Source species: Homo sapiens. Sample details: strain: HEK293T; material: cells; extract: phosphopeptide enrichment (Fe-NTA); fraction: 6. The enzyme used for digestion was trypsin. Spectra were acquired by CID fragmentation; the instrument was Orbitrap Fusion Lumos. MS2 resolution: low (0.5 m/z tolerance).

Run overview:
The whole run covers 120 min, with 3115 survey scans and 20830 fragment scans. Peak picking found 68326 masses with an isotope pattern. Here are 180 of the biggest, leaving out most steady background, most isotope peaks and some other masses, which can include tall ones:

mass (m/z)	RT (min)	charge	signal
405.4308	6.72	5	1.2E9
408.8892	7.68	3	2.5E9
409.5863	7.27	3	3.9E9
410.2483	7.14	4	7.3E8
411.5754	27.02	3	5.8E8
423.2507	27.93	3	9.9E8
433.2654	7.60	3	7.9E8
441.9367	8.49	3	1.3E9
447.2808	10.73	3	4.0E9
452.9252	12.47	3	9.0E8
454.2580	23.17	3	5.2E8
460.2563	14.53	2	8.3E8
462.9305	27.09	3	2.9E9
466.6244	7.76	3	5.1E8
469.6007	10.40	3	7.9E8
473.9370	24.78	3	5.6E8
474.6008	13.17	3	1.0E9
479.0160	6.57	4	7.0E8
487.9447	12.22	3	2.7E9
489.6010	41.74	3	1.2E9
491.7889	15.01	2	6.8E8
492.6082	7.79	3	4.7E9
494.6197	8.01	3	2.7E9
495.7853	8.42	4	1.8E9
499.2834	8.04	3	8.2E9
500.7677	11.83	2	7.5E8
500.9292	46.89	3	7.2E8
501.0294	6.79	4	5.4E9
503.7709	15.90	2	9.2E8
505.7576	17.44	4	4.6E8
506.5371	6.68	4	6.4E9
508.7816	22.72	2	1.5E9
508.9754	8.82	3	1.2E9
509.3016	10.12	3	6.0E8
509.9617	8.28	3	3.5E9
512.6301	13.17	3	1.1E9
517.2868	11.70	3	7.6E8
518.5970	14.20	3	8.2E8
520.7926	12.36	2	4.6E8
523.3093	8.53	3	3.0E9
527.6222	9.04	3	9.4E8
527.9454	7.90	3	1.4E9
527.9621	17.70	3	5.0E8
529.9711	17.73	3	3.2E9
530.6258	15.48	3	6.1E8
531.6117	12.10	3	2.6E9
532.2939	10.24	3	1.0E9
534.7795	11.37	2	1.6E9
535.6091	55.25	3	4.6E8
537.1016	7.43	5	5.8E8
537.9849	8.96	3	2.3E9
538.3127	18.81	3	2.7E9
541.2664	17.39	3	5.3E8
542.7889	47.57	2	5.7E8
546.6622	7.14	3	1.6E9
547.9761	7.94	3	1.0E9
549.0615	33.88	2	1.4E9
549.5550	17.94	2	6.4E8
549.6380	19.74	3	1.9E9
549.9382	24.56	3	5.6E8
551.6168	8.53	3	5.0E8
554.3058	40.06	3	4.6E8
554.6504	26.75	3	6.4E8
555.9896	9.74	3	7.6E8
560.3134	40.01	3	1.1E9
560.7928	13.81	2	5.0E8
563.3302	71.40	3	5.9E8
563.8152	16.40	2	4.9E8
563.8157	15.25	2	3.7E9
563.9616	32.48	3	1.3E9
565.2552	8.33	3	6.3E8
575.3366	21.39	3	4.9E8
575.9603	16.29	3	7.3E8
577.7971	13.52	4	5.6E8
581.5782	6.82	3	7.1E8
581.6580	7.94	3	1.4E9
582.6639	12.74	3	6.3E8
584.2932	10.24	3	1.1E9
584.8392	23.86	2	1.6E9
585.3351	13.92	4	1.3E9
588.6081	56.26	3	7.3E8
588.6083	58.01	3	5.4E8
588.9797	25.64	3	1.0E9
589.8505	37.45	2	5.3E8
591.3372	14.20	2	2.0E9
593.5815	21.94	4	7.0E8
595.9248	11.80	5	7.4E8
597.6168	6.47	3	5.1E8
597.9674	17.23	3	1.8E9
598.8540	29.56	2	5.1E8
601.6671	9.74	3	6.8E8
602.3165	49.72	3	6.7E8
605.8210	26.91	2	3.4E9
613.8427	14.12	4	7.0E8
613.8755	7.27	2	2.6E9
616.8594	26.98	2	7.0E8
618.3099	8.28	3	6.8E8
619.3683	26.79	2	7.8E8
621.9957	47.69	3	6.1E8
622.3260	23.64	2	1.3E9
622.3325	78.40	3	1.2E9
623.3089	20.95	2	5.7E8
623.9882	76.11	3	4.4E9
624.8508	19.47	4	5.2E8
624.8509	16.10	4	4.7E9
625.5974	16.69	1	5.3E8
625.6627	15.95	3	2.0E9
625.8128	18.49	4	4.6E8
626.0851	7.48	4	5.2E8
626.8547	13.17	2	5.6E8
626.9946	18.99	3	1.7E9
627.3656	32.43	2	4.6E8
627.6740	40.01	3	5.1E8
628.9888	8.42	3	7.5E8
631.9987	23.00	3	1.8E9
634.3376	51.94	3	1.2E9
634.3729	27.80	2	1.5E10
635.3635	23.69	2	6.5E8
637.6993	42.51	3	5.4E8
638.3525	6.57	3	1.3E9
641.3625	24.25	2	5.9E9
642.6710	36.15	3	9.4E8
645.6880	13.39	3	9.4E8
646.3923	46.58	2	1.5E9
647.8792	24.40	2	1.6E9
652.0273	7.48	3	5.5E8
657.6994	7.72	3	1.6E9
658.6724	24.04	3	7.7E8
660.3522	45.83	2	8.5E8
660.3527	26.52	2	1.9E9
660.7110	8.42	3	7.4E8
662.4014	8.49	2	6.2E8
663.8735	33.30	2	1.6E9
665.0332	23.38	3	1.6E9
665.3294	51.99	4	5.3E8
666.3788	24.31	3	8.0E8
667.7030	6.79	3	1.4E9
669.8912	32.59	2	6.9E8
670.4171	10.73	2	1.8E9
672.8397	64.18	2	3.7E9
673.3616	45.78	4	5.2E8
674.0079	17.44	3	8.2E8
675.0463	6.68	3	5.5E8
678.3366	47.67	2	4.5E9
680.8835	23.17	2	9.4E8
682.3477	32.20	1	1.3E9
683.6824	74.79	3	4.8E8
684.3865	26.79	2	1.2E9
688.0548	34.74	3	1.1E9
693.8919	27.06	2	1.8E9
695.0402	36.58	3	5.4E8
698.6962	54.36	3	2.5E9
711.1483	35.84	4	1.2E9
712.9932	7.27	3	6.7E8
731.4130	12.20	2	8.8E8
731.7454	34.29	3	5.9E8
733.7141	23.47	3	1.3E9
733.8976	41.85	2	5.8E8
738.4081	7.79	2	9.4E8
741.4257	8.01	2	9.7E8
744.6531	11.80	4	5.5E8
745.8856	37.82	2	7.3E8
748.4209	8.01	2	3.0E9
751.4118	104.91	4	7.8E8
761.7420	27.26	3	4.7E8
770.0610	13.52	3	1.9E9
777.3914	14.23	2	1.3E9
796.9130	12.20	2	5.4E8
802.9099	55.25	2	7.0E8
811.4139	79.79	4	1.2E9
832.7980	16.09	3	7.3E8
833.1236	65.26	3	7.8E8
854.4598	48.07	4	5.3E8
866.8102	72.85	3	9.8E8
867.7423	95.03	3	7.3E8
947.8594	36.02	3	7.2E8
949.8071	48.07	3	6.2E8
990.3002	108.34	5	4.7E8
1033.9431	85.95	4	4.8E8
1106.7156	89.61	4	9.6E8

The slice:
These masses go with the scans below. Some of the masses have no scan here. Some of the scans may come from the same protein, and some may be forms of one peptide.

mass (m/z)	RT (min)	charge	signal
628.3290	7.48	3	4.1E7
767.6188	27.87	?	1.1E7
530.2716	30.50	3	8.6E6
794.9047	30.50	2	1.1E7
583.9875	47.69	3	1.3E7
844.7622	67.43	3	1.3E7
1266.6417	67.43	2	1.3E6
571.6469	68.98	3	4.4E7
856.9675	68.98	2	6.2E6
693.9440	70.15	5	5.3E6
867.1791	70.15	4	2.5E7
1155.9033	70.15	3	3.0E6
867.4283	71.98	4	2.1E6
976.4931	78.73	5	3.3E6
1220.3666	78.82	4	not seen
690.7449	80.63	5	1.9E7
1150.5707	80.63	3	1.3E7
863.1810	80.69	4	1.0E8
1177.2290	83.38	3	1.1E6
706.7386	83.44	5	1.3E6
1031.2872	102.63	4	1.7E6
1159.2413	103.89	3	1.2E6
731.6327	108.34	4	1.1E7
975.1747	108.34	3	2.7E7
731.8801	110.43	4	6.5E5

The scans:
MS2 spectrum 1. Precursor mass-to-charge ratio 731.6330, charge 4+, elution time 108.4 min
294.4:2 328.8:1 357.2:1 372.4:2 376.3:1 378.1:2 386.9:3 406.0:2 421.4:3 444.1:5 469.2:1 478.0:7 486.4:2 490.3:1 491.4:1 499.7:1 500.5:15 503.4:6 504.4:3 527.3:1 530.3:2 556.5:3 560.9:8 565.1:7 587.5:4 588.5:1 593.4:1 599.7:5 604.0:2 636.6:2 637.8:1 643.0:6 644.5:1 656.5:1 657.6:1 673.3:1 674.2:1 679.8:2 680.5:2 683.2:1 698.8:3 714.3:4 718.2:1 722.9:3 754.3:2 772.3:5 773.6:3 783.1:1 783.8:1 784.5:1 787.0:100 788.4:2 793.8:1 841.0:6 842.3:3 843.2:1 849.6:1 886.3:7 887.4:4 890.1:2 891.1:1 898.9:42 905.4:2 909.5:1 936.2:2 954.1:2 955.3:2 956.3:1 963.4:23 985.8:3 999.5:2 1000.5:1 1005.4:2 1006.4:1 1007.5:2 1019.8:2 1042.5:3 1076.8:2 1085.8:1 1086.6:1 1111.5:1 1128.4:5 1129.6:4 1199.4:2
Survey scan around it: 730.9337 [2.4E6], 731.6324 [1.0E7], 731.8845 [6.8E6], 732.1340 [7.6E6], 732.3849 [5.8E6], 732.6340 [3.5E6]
Fragment ions: b7^2+ = 500.5, y10^2+ = 679.8, b5 = 772.3, b6 = 886.3, b6 isotope = 887.4, y14^2+ = 898.9, y15^2+ = 963.4, b7 = 999.5, b7 isotope = 1000.5, b8 = 1128.4
Peptide call: (tmt)-GENLENIEPLQVSFAVLSS(ph)PNK(tmt)
Confidence: 0.95
Source protein: Cell division cycle-associated protein 2 (CDCA2, Q69YH5)

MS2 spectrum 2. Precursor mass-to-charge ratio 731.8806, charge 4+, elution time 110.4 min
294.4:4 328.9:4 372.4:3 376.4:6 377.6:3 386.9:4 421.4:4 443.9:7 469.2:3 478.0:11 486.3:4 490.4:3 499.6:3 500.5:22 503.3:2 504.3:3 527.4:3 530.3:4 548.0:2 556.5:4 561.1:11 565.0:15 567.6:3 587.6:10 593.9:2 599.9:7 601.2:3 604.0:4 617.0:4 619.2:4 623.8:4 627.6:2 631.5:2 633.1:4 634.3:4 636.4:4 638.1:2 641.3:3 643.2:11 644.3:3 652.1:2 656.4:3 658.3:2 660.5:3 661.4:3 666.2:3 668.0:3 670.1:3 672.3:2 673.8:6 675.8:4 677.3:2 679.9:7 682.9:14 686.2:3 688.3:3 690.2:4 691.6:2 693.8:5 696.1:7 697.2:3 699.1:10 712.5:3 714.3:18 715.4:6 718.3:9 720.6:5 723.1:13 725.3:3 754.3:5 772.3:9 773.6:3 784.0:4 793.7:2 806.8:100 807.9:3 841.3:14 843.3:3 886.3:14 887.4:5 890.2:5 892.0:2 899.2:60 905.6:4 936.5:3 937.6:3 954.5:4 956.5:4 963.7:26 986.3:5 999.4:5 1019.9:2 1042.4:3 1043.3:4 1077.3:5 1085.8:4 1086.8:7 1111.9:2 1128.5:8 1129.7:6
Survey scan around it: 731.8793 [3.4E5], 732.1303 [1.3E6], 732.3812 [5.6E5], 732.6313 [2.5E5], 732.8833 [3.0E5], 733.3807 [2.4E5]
Compared with scan 1, the neutral mass is about 0.99 Da heavier. Shared peaks include that scan's b5, b6, b7, b8, y14^2+ and y15^2+.
Fragment ions: y6^2+ = 478.0, b3 = 530.3, b8^2+ = 565.0, y9-H3PO4^2+ = 587.6, b4 = 643.2, b4 isotope = 644.3, y4-H3PO4 = 656.4, y4 = 754.3, b5 = 772.3, y5 = 841.3, b6 = 886.3, b6 isotope = 887.4, y14^2+ = 899.2, y15^2+ = 963.7, b7 = 999.4, b8 = 1128.5
Peptide call: (tmt)-GENLENIEPLQ(deam)VSFAVLSS(ph)PNK(tmt)
Confidence: 0.80
Alternatives: (tmt)-GENLEN(deam)IEPLQVSFAVLSS(ph)PNK(tmt) - 0.05
Source protein: Cell division cycle-associated protein 2 (CDCA2, Q69YH5)

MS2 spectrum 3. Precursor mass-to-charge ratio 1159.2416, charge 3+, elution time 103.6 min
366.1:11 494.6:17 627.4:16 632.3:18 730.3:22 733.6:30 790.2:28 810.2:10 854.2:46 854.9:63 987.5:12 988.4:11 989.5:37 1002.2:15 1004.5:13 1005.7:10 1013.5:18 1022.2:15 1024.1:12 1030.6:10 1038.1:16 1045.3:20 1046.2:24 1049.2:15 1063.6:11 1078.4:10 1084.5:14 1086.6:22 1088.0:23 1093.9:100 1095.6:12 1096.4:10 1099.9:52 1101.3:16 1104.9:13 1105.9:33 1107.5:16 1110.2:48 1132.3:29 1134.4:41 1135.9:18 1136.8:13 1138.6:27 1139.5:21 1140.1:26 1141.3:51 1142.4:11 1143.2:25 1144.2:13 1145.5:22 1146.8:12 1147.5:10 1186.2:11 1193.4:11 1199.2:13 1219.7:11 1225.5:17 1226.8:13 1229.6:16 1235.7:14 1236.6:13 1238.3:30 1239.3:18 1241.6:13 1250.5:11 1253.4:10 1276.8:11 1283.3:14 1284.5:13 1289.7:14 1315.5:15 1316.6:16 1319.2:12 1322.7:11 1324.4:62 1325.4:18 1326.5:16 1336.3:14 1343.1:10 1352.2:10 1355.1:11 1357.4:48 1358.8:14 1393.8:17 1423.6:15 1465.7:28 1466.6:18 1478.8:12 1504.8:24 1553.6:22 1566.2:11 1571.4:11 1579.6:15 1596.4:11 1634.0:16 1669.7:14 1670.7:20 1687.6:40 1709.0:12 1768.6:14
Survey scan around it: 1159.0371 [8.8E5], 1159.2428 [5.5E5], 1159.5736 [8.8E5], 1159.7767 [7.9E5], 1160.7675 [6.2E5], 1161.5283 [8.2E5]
Fragment ions: b7^2+ = 627.4, y6-H3PO4 = 632.3, y6 = 730.3, b11^2+ = 854.9, b5 = 987.5, b14^2+ = 989.5, y25^3+ = 1063.6, b16-H2O^2+ = 1110.2, y9 = 1141.3, y9 isotope = 1142.4, y10 = 1238.3, y10 isotope = 1239.3, b19^2+ = 1289.7, b20-H3PO4^2+ = 1324.4, b9 = 1465.7, b9 isotope = 1466.6, y14 = 1670.7
Peptide call: (tmt)-GIK(tmt)DDEHIVLEPGDLFPPFS(ph)PPPS(ph)PR via the M+1 peak
Confidence: 0.99
Source protein: Transmembrane protein 94 (TMEM94, Q12767)

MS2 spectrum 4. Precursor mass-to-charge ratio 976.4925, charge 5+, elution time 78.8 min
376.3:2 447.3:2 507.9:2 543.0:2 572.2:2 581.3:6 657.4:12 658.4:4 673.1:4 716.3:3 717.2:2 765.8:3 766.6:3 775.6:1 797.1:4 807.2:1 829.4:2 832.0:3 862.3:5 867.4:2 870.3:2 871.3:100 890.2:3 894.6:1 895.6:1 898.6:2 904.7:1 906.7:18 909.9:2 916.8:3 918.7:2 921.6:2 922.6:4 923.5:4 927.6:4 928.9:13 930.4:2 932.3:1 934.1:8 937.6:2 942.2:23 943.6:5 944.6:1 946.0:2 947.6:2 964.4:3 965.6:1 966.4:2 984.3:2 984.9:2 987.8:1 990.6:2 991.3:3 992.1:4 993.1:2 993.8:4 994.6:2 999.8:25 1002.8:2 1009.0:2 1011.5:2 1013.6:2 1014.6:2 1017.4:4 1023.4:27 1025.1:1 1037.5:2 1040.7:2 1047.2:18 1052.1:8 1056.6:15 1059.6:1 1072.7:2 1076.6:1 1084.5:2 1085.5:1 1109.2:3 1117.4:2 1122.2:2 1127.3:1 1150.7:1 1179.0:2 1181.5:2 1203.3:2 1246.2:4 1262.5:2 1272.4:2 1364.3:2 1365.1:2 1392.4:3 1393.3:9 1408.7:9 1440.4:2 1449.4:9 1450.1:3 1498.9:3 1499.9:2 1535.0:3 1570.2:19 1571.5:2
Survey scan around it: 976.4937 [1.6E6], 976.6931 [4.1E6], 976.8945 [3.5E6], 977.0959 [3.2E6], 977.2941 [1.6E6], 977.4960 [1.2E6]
Fragment ions: y4 = 657.4, y4 isotope = 658.4, y8^2+ = 673.1, a7 = 867.4, y12^2+ = 871.3, y13^2+ = 906.7, y14^2+ = 942.2, b8-H3PO4 = 964.4, b8-H3PO4 isotope = 965.6, b25^2+ = 1449.4, b26-H3PO4^2+ = 1450.1, b26^2+ = 1498.9
Peptide call: (tmt)-SSDTSSTS(ph)PLNSSASQEELHQDEGLVAAPIVSNSEK(tmt)PIAK(tmt)
Confidence: 0.45
Alternatives: (tmt)-SSDTSSTSPLNSSAS(ph)QEELHQDEGLVAAPIVSNSEK(tmt)PIAK(tmt) - 0.15; (tmt)-SSDTSSTSPLNSS(ph)ASQEELHQDEGLVAAPIVSNSEK(tmt)PIAK(tmt) - 0.15; (tmt)-SSDTSSTSPLNS(ph)SASQEELHQDEGLVAAPIVSNSEK(tmt)PIAK(tmt) - 0.10
Same sequence; the site is what is uncertain.
Source protein: Zinc finger protein 318 (ZNF318, Q5VUA4)

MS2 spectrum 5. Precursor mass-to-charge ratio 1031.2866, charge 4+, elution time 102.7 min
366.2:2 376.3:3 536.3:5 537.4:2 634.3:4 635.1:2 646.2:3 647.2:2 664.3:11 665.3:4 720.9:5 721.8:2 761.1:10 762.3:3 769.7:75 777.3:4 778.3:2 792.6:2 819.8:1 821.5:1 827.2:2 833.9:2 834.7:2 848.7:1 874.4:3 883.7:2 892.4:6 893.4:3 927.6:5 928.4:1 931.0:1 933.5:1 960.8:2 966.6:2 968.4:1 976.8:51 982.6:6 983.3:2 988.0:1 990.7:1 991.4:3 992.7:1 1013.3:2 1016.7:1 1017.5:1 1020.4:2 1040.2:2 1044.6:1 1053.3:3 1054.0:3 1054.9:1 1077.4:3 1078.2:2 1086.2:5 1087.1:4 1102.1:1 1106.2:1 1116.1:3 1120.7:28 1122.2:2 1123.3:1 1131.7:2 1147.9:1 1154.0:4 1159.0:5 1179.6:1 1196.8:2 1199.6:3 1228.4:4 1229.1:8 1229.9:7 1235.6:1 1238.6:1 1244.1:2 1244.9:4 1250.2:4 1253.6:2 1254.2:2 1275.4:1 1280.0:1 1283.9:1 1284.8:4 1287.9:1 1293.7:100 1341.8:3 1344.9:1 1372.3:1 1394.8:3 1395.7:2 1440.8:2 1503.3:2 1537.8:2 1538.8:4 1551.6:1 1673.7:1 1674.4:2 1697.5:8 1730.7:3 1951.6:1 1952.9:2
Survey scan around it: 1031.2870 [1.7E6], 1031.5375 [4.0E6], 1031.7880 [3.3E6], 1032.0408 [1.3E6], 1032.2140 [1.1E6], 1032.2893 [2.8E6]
Fragment ions: y1 = 376.3, y2 = 536.3, y2 isotope = 537.4, y3 = 664.3, y3 isotope = 665.3, b9^2+ or y11^2+ = 769.7, y4 = 777.3, y4 isotope = 778.3, b11-H3PO4^2+ = 834.7, y5 = 892.4, y5 isotope = 893.4, b13-H3PO4^2+ = 927.6, b13^2+ = 976.8, y18^2+ = 1086.2, b19^2+ = 1229.1, b20-H3PO4^2+ = 1244.1
Peptide call: (tmt)-DIS(ph)PEK(tmt)SELDLGEPGPPGVEPPPQLLDIQC(cam)K(tmt)
Confidence: 0.65
Alternatives: (tmt)-DISPEK(tmt)S(ph)ELDLGEPGPPGVEPPPQLLDIQC(cam)K(tmt) - 0.25
Same sequence; the site is what is uncertain.
Source protein: Zinc finger protein 318 (ZNF318, Q5VUA4)

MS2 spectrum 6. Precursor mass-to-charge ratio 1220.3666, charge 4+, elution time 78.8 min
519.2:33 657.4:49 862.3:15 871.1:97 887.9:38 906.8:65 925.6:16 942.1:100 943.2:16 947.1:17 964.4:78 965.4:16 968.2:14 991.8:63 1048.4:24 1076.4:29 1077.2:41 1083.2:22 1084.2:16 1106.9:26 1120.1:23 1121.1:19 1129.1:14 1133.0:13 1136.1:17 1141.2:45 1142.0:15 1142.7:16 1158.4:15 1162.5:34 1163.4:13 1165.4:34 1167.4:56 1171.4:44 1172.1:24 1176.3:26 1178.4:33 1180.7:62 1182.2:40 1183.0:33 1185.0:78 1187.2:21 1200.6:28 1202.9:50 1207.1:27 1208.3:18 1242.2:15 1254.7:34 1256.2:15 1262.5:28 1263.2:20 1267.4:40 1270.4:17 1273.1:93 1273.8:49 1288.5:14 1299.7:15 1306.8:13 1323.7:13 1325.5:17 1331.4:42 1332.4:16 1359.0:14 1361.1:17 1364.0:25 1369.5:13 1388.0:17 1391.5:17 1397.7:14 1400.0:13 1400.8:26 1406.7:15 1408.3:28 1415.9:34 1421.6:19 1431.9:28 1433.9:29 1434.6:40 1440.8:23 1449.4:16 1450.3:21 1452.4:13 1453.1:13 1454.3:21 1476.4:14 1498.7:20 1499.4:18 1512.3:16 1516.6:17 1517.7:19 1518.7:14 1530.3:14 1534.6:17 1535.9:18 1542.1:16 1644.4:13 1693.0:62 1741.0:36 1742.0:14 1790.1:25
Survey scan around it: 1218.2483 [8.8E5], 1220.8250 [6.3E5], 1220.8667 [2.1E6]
Fragment ions: b3 = 519.2, y4 = 657.4, y12^2+ = 871.1, y21^3+ = 887.9, y13^2+ = 906.8, y14^2+ = 942.1, b8-H3PO4 = 964.4, b8-H3PO4 isotope = 965.4, y15^2+ = 991.8, b20-H3PO4^2+ = 1129.1, y18^2+ = 1141.2, b20^2+ = 1178.4, b21^2+ = 1242.2, y20^2+ = 1263.2, y32^3+ = 1273.1, b22^2+ = 1299.7, y21^2+ = 1331.4, b23^2+ = 1364.0, b11-NH3 = 1369.5, y22^2+ = 1388.0, y9 = 1431.9, y23^2+ = 1452.4, y37^3+ = 1454.3, b26^2+ = 1498.7, b27^2+ = 1534.6, y12 = 1741.0, y12 isotope = 1742.0
Peptide call: (tmt)-SSDTSSTS(ph)PLNSSASQEELHQDEGLVAAPIVSNSEK(tmt)PIAK(tmt)
Confidence: 0.15
Alternatives: (tmt)-SSDTSSTSPLNSS(ph)ASQEELHQDEGLVAAPIVSNSEK(tmt)PIAK(tmt) - 0.15; (tmt)-SSDTSSTSPLNSSAS(ph)QEELHQDEGLVAAPIVSNSEK(tmt)PIAK(tmt) - 0.15; (tmt)-SSDTSSTSPLNS(ph)SASQEELHQDEGLVAAPIVSNSEK(tmt)PIAK(tmt) - 0.15
Same sequence; the site is what is uncertain.
Source protein: Zinc finger protein 318 (ZNF318, Q5VUA4), if the peptide is right

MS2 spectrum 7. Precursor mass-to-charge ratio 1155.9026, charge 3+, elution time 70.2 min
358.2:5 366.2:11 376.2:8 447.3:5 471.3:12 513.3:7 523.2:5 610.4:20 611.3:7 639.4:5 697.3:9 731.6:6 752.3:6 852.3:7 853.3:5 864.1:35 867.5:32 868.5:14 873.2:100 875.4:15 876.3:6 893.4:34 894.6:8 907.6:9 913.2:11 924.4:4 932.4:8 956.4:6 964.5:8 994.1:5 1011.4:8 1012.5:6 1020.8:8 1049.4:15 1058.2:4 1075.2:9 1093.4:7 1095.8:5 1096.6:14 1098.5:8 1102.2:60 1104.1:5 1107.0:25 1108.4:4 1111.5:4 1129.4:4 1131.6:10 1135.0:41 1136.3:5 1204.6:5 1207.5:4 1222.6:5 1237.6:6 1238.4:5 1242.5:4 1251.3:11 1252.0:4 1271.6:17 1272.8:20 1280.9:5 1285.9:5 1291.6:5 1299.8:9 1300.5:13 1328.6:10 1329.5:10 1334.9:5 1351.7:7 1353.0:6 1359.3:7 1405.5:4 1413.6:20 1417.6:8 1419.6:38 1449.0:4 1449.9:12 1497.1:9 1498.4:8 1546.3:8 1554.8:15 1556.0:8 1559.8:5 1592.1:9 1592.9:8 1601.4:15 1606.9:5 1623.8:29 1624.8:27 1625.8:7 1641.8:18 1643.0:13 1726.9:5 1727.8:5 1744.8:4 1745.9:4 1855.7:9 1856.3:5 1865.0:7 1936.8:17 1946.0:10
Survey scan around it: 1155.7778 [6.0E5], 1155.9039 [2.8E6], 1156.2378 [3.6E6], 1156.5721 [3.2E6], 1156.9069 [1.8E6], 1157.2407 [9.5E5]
Fragment ions: y1 = 376.2, y6^2+ = 447.3, b2 = 471.3, y2 = 513.3, y3 = 610.4, b4 = 639.4, y4 = 697.3, b5 = 752.3, y14-H2O^2+ = 864.1, b6 = 867.5, b6 isotope = 868.5, y14^2+ = 873.2, y6 = 893.4, y6 isotope = 894.6, y15-H3PO4^2+ or b7-NH3 = 907.6, b7 = 924.4, y15^2+ = 956.4, y7 = 964.5, b17^2+ = 994.1, y16^2+ or y17-H3PO4^2+ = 1020.8, b18^2+ = 1058.2, a9 = 1096.6, y18^2+ = 1098.5, y9-H2O = 1204.6, y22-H3PO4^2+ or b21^2+ = 1251.3, y21^2+ or b10 = 1271.6, y22^2+ = 1300.5, b11 = 1328.6, b11 isotope = 1329.5, y10 = 1351.7, b25-H2O^2+ = 1419.6, y25^2+ = 1449.9, b27-H3PO4^2+ = 1497.1, y27^2+ or b13 = 1554.8, b14-H3PO4 = 1623.8, b14-H3PO4 isotope = 1624.8, y14-H2O = 1726.9, y14-H2O isotope = 1727.8, y14 = 1744.8, y14 isotope = 1745.9
Peptide call: (tmt)-QLPALDGSLM(ox)GPES(ph)PPAQEEEAPVSPHK(tmt)
Confidence: 0.98
Source protein: Protein KRI1 homolog (KRI1, Q8N9T8)

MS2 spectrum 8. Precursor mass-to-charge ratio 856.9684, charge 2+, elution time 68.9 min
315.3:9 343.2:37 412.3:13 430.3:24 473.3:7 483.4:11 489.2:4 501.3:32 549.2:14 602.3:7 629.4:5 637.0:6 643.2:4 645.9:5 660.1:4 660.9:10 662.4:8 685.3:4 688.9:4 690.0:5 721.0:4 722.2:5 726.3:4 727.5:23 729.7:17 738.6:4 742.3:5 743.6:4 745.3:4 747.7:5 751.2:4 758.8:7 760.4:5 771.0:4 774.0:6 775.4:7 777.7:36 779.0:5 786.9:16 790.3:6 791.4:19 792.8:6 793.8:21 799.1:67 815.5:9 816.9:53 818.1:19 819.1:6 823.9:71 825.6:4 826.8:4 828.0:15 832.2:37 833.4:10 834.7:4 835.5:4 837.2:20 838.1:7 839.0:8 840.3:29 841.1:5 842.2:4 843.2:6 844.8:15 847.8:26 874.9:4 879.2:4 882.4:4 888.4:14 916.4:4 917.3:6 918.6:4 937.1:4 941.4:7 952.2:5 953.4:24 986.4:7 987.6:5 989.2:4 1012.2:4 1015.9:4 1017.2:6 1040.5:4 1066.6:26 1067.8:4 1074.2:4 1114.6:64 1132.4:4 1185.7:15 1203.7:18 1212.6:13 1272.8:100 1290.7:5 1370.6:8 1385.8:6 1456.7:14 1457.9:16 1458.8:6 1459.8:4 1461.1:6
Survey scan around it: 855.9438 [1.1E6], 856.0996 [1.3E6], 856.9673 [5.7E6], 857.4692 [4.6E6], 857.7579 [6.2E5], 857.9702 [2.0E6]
Fragment ions: a1 = 315.3, y3 or b1 = 343.2, b2-H2O or y4-H3PO4 = 412.3, b2 = 430.3, a3 = 473.3, b3-H2O = 483.4, b3 = 501.3, y5-H3PO4 = 549.2, y6-H3PO4 = 662.4, b5 = 727.5, y6-H2O = 742.3, y6 = 760.4, y7-H3PO4 = 775.4, b6 = 840.3, b6 isotope = 841.1, prec-H2O^2+ = 847.8, y8-H3PO4 = 888.4, b7 = 953.4, y8 = 986.4, y8 isotope = 987.6, b8 = 1066.6, y10-H3PO4 = 1114.6, y11-H3PO4 or b9-H2O = 1185.7, b9 = 1203.7, y10 = 1212.6, b10-H3PO4 or y12-H3PO4 = 1272.8
Peptide call: (tmt)-ISAPELLLHS(ph)PAR
Confidence: 0.99
Source protein: Zinc finger protein 318 (ZNF318, Q5VUA4)

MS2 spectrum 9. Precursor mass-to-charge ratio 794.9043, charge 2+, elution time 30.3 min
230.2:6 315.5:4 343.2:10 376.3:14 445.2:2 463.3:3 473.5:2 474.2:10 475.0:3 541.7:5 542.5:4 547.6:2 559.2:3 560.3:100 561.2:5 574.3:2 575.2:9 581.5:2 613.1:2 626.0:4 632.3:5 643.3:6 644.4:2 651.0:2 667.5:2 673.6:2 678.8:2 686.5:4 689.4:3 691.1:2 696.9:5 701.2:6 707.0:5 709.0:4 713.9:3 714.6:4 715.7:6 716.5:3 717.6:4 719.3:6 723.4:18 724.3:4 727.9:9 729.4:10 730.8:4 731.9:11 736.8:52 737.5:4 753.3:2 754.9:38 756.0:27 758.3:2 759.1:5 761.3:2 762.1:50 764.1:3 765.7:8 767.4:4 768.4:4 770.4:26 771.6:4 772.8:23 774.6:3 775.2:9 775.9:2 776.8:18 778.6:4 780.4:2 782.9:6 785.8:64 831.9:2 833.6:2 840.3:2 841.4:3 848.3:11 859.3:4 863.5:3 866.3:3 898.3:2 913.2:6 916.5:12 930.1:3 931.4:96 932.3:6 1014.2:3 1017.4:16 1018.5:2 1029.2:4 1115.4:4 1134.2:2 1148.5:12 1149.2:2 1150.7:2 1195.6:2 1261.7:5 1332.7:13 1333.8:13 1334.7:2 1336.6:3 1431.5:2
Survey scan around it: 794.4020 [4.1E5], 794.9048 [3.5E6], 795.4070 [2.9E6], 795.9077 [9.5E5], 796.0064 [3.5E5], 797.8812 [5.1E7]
Fragment ions: b1 = 343.2, y1 = 376.3, y2-H2O = 445.2, y2 = 463.3, b2 = 474.2, y3 = 560.3, y3 isotope = 561.2, b3 = 575.2, b4 = 632.3, y4-H3PO4 = 643.3, y4-H3PO4 isotope = 644.4, b5-H2O = 701.2, b5 = 719.3, prec-H2O^2+ = 785.8, b6 = 848.3, y7-H3PO4 = 916.5, b7-H3PO4 = 931.4, b7-H3PO4 isotope = 932.3, y8-H3PO4 = 1017.4, y8-H3PO4 isotope = 1018.5, y9-H3PO4 = 1148.5, b9-H2O = 1195.6
Peptide call: (tmt)-LMTGSET(ph)PSK(tmt)
Confidence: 0.99
Source protein: Zinc finger protein 318 (ZNF318, Q5VUA4)

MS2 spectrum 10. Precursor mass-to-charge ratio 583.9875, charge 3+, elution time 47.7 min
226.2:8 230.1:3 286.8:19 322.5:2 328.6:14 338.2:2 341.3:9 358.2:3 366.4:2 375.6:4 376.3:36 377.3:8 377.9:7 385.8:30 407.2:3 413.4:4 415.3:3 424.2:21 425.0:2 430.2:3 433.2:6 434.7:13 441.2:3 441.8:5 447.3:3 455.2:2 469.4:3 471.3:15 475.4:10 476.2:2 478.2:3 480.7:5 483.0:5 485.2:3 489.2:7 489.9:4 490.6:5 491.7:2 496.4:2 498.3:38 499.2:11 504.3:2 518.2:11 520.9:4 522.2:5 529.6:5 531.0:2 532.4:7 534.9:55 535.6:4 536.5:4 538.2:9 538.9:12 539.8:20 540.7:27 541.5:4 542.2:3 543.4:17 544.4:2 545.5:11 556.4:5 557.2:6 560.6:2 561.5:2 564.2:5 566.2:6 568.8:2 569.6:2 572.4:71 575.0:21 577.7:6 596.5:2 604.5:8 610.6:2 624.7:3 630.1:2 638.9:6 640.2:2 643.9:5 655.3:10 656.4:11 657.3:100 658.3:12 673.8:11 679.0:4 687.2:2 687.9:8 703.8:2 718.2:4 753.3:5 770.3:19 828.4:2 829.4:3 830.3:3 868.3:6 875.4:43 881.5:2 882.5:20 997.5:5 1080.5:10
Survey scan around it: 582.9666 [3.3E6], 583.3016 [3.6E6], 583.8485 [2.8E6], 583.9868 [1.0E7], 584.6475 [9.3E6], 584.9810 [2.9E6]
Fragment ions: y3^2+ = 286.8, y1 = 376.3, y5-H3PO4^2+ = 385.8, b2 = 430.2, y5^2+ = 434.7, b6^2+ = 441.8, y2 = 475.4, y2 isotope = 476.2, y7-H3PO4^2+ = 498.3, y7-H2O^2+ = 538.2, b8-H3PO4^2+ = 540.7, b3 = 543.4, b3 isotope = 544.4, y3 = 572.4, y8^2+ = 604.5, y4-H3PO4 = 655.3, b4 = 657.3, b4 isotope = 658.3, y4 = 753.3, b6 = 882.5, b7 = 997.5, b8-H3PO4 = 1080.5
Peptide call: (tmt)-SLLNPQDT(ph)PVK(tmt)
Confidence: 0.99
Source protein: Zinc finger protein 318 (ZNF318, Q5VUA4)

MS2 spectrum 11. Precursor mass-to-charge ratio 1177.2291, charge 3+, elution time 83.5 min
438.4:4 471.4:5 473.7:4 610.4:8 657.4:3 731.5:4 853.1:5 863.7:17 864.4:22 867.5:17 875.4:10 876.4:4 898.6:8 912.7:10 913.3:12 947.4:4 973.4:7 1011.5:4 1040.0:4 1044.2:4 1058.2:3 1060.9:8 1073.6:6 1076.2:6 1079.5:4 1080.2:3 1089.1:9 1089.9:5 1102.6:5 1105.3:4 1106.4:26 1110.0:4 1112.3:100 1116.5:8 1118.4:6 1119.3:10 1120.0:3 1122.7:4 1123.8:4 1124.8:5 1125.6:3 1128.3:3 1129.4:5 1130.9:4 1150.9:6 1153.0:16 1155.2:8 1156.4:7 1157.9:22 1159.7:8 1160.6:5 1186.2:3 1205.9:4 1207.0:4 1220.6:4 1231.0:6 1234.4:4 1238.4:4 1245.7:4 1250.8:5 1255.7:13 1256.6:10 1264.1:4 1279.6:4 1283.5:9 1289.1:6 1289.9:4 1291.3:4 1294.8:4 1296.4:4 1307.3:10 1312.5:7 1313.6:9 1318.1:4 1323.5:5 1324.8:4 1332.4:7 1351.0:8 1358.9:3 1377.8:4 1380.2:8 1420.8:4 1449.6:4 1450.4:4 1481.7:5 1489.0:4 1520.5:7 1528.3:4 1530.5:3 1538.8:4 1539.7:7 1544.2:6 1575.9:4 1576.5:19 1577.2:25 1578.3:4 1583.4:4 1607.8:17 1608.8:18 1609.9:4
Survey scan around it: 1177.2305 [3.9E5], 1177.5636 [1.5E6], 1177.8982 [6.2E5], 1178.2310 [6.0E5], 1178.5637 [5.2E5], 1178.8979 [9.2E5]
Against scan 7, the neutral mass is about 63.98 Da heavier. Recurring here: scan 7's b2, b6 and y3.
Fragment ions: b2 = 471.4, y3 = 610.4, y13^2+ or y14-H3PO4^2+ = 864.4, b6 = 867.5, y6-H3PO4 = 875.4, y14^2+ = 913.3, y6 = 973.4, b8 = 1011.5, y18-H3PO4^2+ = 1089.1, b10 = 1255.7, b10 isotope = 1256.6, y22-H3PO4^2+ = 1283.5, b13 = 1538.8, b14-H3PO4 = 1607.8, b14-H3PO4 isotope = 1608.8
Peptide call: (tmt)-QLPALDGSLMGPES(ph)PPAQEEEAPVS(ph)PHK(tmt)
Confidence: 0.99
Source protein: Protein KRI1 homolog (KRI1, Q8N9T8)

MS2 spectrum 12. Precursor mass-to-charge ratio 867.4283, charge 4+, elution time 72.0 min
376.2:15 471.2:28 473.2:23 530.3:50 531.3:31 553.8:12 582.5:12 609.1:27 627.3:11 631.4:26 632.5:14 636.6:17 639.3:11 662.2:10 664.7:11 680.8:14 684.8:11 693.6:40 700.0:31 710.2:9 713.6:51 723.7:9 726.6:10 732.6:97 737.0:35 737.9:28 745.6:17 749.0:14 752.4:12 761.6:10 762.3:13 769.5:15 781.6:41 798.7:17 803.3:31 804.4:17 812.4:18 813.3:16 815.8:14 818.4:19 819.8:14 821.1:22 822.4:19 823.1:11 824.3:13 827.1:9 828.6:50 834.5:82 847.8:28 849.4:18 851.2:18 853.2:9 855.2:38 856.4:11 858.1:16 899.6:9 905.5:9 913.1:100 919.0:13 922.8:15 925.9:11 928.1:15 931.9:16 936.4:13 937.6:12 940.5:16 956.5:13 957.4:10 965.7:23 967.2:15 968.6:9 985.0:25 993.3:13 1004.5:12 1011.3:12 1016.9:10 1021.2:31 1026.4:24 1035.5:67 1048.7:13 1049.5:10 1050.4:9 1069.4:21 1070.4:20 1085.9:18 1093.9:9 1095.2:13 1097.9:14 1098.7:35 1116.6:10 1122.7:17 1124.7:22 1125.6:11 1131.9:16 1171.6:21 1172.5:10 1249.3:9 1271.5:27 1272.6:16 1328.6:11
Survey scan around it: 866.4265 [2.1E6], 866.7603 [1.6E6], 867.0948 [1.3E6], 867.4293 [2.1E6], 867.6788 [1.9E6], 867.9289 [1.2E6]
Fragment ions: y1 = 376.2, b2 = 471.2, b4 = 639.3, y17^3+ or b12^2+ = 713.6, y18^3+ = 732.6, b5 = 752.4, y19^3+ = 781.6, y14^2+ = 913.1, y15^2+ or y6-NH3 = 956.5, y16^2+ = 1021.2, b9 = 1124.7, b9 isotope = 1125.6, y19^2+ = 1171.6, y21^2+ or b10 = 1271.5, b11 = 1328.6
Peptide call: (tmt)-QLPALDGSLM(ox)GPESPPAQEEEAPVS(ph)PHK(tmt) via the M+1 peak
Confidence: 0.45
Alternatives: (tmt)-QLPALDGSLM(ox)GPES(ph)PPAQEEEAPVSPHK(tmt) via the M+1 peak - 0.20
Same sequence; the site is what is uncertain.
Source protein: Protein KRI1 homolog (KRI1, Q8N9T8), if the peptide is right

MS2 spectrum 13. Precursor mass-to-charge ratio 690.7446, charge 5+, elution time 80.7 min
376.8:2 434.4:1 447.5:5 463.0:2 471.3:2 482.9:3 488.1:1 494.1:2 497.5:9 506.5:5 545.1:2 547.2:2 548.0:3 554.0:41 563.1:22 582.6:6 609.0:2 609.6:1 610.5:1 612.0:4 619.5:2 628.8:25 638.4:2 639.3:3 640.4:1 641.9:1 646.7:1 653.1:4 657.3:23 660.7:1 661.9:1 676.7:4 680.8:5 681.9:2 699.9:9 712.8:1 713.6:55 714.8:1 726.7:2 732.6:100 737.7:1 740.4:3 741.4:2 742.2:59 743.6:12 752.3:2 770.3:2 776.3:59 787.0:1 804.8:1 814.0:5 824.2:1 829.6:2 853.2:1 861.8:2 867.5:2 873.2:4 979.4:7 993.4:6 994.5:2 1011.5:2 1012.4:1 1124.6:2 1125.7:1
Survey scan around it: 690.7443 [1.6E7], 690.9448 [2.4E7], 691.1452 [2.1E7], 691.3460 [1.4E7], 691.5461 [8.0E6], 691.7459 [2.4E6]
Compared with scan 7, the neutral mass is about 16.00 Da lighter. Recurring here: scan 7's b4, b5, y6^2+ and y14^2+.
Fragment ions: y6^2+ = 447.5, y7^2+ = 482.9, b9^2+ = 563.1, y9^2+ = 612.0, b10^2+ = 628.8, b4 = 639.3, b4 isotope = 640.4, b11^2+ = 657.3, y18-H3PO4^3+ = 699.9, y17^3+ = 713.6, y18^3+ = 732.6, y11^2+ = 740.4, y19-H3PO4^3+ = 743.6, b5 = 752.3, y19^3+ or y12^2+ = 776.3, y14^2+ = 873.2, b8 = 1011.5, b8 isotope = 1012.4
Peptide call: (tmt)-QLPALDGSLMGPES(ph)PPAQEEEAPVSPHK(tmt)
Confidence: 0.98
Source protein: Protein KRI1 homolog (KRI1, Q8N9T8)

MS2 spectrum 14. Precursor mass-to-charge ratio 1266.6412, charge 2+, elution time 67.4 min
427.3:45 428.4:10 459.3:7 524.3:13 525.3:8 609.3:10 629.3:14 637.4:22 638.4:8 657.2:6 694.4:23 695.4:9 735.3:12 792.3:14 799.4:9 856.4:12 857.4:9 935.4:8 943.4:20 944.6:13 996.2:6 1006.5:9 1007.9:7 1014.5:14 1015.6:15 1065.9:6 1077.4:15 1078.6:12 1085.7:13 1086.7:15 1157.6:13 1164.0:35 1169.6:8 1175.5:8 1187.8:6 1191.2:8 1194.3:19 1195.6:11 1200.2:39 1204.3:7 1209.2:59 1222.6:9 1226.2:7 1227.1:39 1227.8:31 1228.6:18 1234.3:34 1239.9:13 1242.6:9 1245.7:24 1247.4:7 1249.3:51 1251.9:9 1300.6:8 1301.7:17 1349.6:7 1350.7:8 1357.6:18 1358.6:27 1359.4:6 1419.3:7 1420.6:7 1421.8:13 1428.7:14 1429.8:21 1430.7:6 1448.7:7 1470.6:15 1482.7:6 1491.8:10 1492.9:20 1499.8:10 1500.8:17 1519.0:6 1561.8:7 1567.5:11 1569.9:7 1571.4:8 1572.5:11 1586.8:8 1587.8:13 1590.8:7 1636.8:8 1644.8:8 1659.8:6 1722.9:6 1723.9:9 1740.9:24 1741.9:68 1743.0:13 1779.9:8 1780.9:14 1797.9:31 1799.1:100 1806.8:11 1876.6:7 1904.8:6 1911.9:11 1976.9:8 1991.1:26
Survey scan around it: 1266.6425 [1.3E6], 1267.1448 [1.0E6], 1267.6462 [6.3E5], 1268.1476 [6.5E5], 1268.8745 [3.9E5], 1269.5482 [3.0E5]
Fragment ions: b3-H3PO4 = 427.3, b3-H3PO4 isotope = 428.4, y5 = 459.3, b4-H3PO4 = 524.3, y7 = 629.3, b5-H3PO4 = 637.4, b5-H3PO4 isotope = 638.4, b6-H3PO4 = 694.4, b6-H3PO4 isotope = 695.4, b5 = 735.3, b6 = 792.3, y9 = 799.4, y10 = 856.4, b9-H3PO4 = 935.4, y11 = 943.4, y11 isotope = 944.6, b10-H3PO4 = 1006.5, y12 = 1014.5, b9-H2O = 1015.6, b11-H3PO4 = 1077.4, b11-H3PO4 isotope = 1078.6, y13 = 1085.7, b11-H2O = 1157.6, b11 = 1175.5, y15-H2O = 1195.6, y16 = 1300.6, b13-H2O = 1301.7, b15-H3PO4 = 1349.6, y17 = 1357.6, b14-H2O = 1358.6, b16-H3PO4 = 1420.6, y18 = 1428.7, y19-NH3 = 1482.7, b17-H3PO4 = 1491.8, y19 = 1499.8, a17 = 1561.8, y20-NH3 = 1569.9, y20 = 1586.8, y22-H2O = 1722.9, y22-NH3 = 1723.9, y22 = 1740.9, y23-H2O = 1779.9, y23-NH3 = 1780.9, y23 = 1797.9, y25-NH3 = 1991.1
Peptide call: (tmt)-GAS(ph)PLGPGSAAGSGAAASGGLGLGLGGR
Confidence: 0.99
Source protein: Myb/SANT-like DNA-binding domain-containing protein 2 (MSANTD2, Q6P1R3)

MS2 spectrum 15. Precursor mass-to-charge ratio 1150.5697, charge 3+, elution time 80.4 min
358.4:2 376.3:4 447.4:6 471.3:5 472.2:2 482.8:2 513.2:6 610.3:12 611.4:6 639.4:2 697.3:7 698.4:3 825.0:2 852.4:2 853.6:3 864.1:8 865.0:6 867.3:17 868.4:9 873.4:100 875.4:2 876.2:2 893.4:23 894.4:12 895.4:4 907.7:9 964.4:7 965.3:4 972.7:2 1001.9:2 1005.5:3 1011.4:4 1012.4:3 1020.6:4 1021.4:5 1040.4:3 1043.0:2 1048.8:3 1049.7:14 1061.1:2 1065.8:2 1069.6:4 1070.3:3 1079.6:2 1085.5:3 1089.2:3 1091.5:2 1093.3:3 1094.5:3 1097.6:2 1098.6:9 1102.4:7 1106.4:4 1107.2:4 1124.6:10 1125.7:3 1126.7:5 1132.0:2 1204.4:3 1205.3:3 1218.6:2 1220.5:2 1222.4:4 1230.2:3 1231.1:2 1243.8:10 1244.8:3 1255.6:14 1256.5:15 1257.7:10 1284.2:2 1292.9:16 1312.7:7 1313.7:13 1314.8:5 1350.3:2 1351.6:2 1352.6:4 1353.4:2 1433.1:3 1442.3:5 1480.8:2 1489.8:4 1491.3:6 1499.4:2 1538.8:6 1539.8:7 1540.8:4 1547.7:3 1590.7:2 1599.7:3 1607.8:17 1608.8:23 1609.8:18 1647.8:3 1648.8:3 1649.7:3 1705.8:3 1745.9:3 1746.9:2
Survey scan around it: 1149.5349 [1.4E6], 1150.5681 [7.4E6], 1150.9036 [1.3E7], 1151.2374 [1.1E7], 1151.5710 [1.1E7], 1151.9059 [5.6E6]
The same neutral mass as scan 13, in a different charge state and at about the same time. Recurring here: that scan's b4, b8 and y14^2+.
Fragment ions: y1 = 376.3, b2 = 471.3, b2 isotope = 472.2, y2 = 513.2, y3 = 610.3, b4 = 639.4, y4 = 697.3, y4 isotope = 698.4, y14-H2O^2+ = 864.1, b6 or y23-H3PO4^3+ = 867.3, y14^2+ = 873.4, y6 = 893.4, y6 isotope = 894.4, y15-H3PO4^2+ = 907.7, b8 = 1011.4, y17^2+ = 1069.6, b9 = 1124.6, b9 isotope = 1125.7, b22-H3PO4^2+ = 1230.2, b21^2+ = 1243.8, b10 = 1255.6, b11 = 1312.7, y10 = 1351.6, b13 = 1538.8, b13 isotope = 1539.8, b14-H3PO4 = 1607.8, y13 = 1647.8, y13 isotope = 1648.8, b14 = 1705.8
Peptide call: (tmt)-QLPALDGSLMGPES(ph)PPAQEEEAPVSPHK(tmt)
Confidence: 0.99
Source protein: Protein KRI1 homolog (KRI1, Q8N9T8)

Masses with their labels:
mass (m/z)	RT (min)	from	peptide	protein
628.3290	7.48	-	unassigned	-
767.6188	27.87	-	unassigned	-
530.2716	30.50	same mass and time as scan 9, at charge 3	(tmt)-LMTGSET(ph)PSK(tmt)	ZNF318
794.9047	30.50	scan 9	(tmt)-LMTGSET(ph)PSK(tmt)	ZNF318
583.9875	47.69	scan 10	(tmt)-SLLNPQDT(ph)PVK(tmt)	ZNF318
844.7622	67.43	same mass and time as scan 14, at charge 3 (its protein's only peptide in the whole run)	(tmt)-GAS(ph)PLGPGSAAGSGAAASGGLGLGLGGR	MSANTD2 (rests on one peptide)
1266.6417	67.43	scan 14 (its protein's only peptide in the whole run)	(tmt)-GAS(ph)PLGPGSAAGSGAAASGGLGLGLGGR	MSANTD2 (rests on one peptide)
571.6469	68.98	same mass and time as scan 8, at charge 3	(tmt)-ISAPELLLHS(ph)PAR	ZNF318
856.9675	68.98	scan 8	(tmt)-ISAPELLLHS(ph)PAR	ZNF318
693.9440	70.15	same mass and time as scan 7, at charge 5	(tmt)-QLPALDGSLM(ox)GPES(ph)PPAQEEEAPVSPHK(tmt)	KRI1
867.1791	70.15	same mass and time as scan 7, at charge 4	(tmt)-QLPALDGSLM(ox)GPES(ph)PPAQEEEAPVSPHK(tmt)	KRI1
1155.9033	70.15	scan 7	(tmt)-QLPALDGSLM(ox)GPES(ph)PPAQEEEAPVSPHK(tmt)	KRI1
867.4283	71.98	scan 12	(tmt)-QLPALDGSLM(ox)GPESPPAQEEEAPVS(ph)PHK(tmt) via the M+1 peak (only a guess)	KRI1, if the peptide is right
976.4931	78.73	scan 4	(tmt)-SSDTSSTS(ph)PLNSSASQEELHQDEGLVAAPIVSNSEK(tmt)PIAK(tmt) (site uncertain)	ZNF318
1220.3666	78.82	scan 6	(tmt)-SSDTSSTS(ph)PLNSSASQEELHQDEGLVAAPIVSNSEK(tmt)PIAK(tmt) (only a guess)	ZNF318, if the peptide is right
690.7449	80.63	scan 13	(tmt)-QLPALDGSLMGPES(ph)PPAQEEEAPVSPHK(tmt)	KRI1
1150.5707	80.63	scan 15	(tmt)-QLPALDGSLMGPES(ph)PPAQEEEAPVSPHK(tmt)	KRI1
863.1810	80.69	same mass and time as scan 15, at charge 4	(tmt)-QLPALDGSLMGPES(ph)PPAQEEEAPVSPHK(tmt)	KRI1
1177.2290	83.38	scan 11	(tmt)-QLPALDGSLMGPES(ph)PPAQEEEAPVS(ph)PHK(tmt)	KRI1
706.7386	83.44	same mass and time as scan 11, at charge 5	(tmt)-QLPALDGSLMGPES(ph)PPAQEEEAPVS(ph)PHK(tmt)	KRI1
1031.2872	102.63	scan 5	(tmt)-DIS(ph)PEK(tmt)SELDLGEPGPPGVEPPPQLLDIQC(cam)K(tmt) (site uncertain)	ZNF318
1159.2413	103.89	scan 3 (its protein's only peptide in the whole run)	(tmt)-GIK(tmt)DDEHIVLEPGDLFPPFS(ph)PPPS(ph)PR via the M+1 peak	TMEM94 (rests on one peptide)
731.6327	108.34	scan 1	(tmt)-GENLENIEPLQVSFAVLSS(ph)PNK(tmt)	CDCA2
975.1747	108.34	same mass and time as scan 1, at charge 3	(tmt)-GENLENIEPLQVSFAVLSS(ph)PNK(tmt)	CDCA2
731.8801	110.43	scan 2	(tmt)-GENLENIEPLQ(deam)VSFAVLSS(ph)PNK(tmt) (uncertain)	CDCA2

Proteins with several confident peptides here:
- Scans 4, 5, 8, 9 and 10: 5 peptides of Zinc finger protein 318 (ZNF318, Q5VUA4). These scans cover residues 1609-1648, 1711-1741, 1841-1850 and 1876-1899 of its 2279 residues. Scan 6 may belong here too.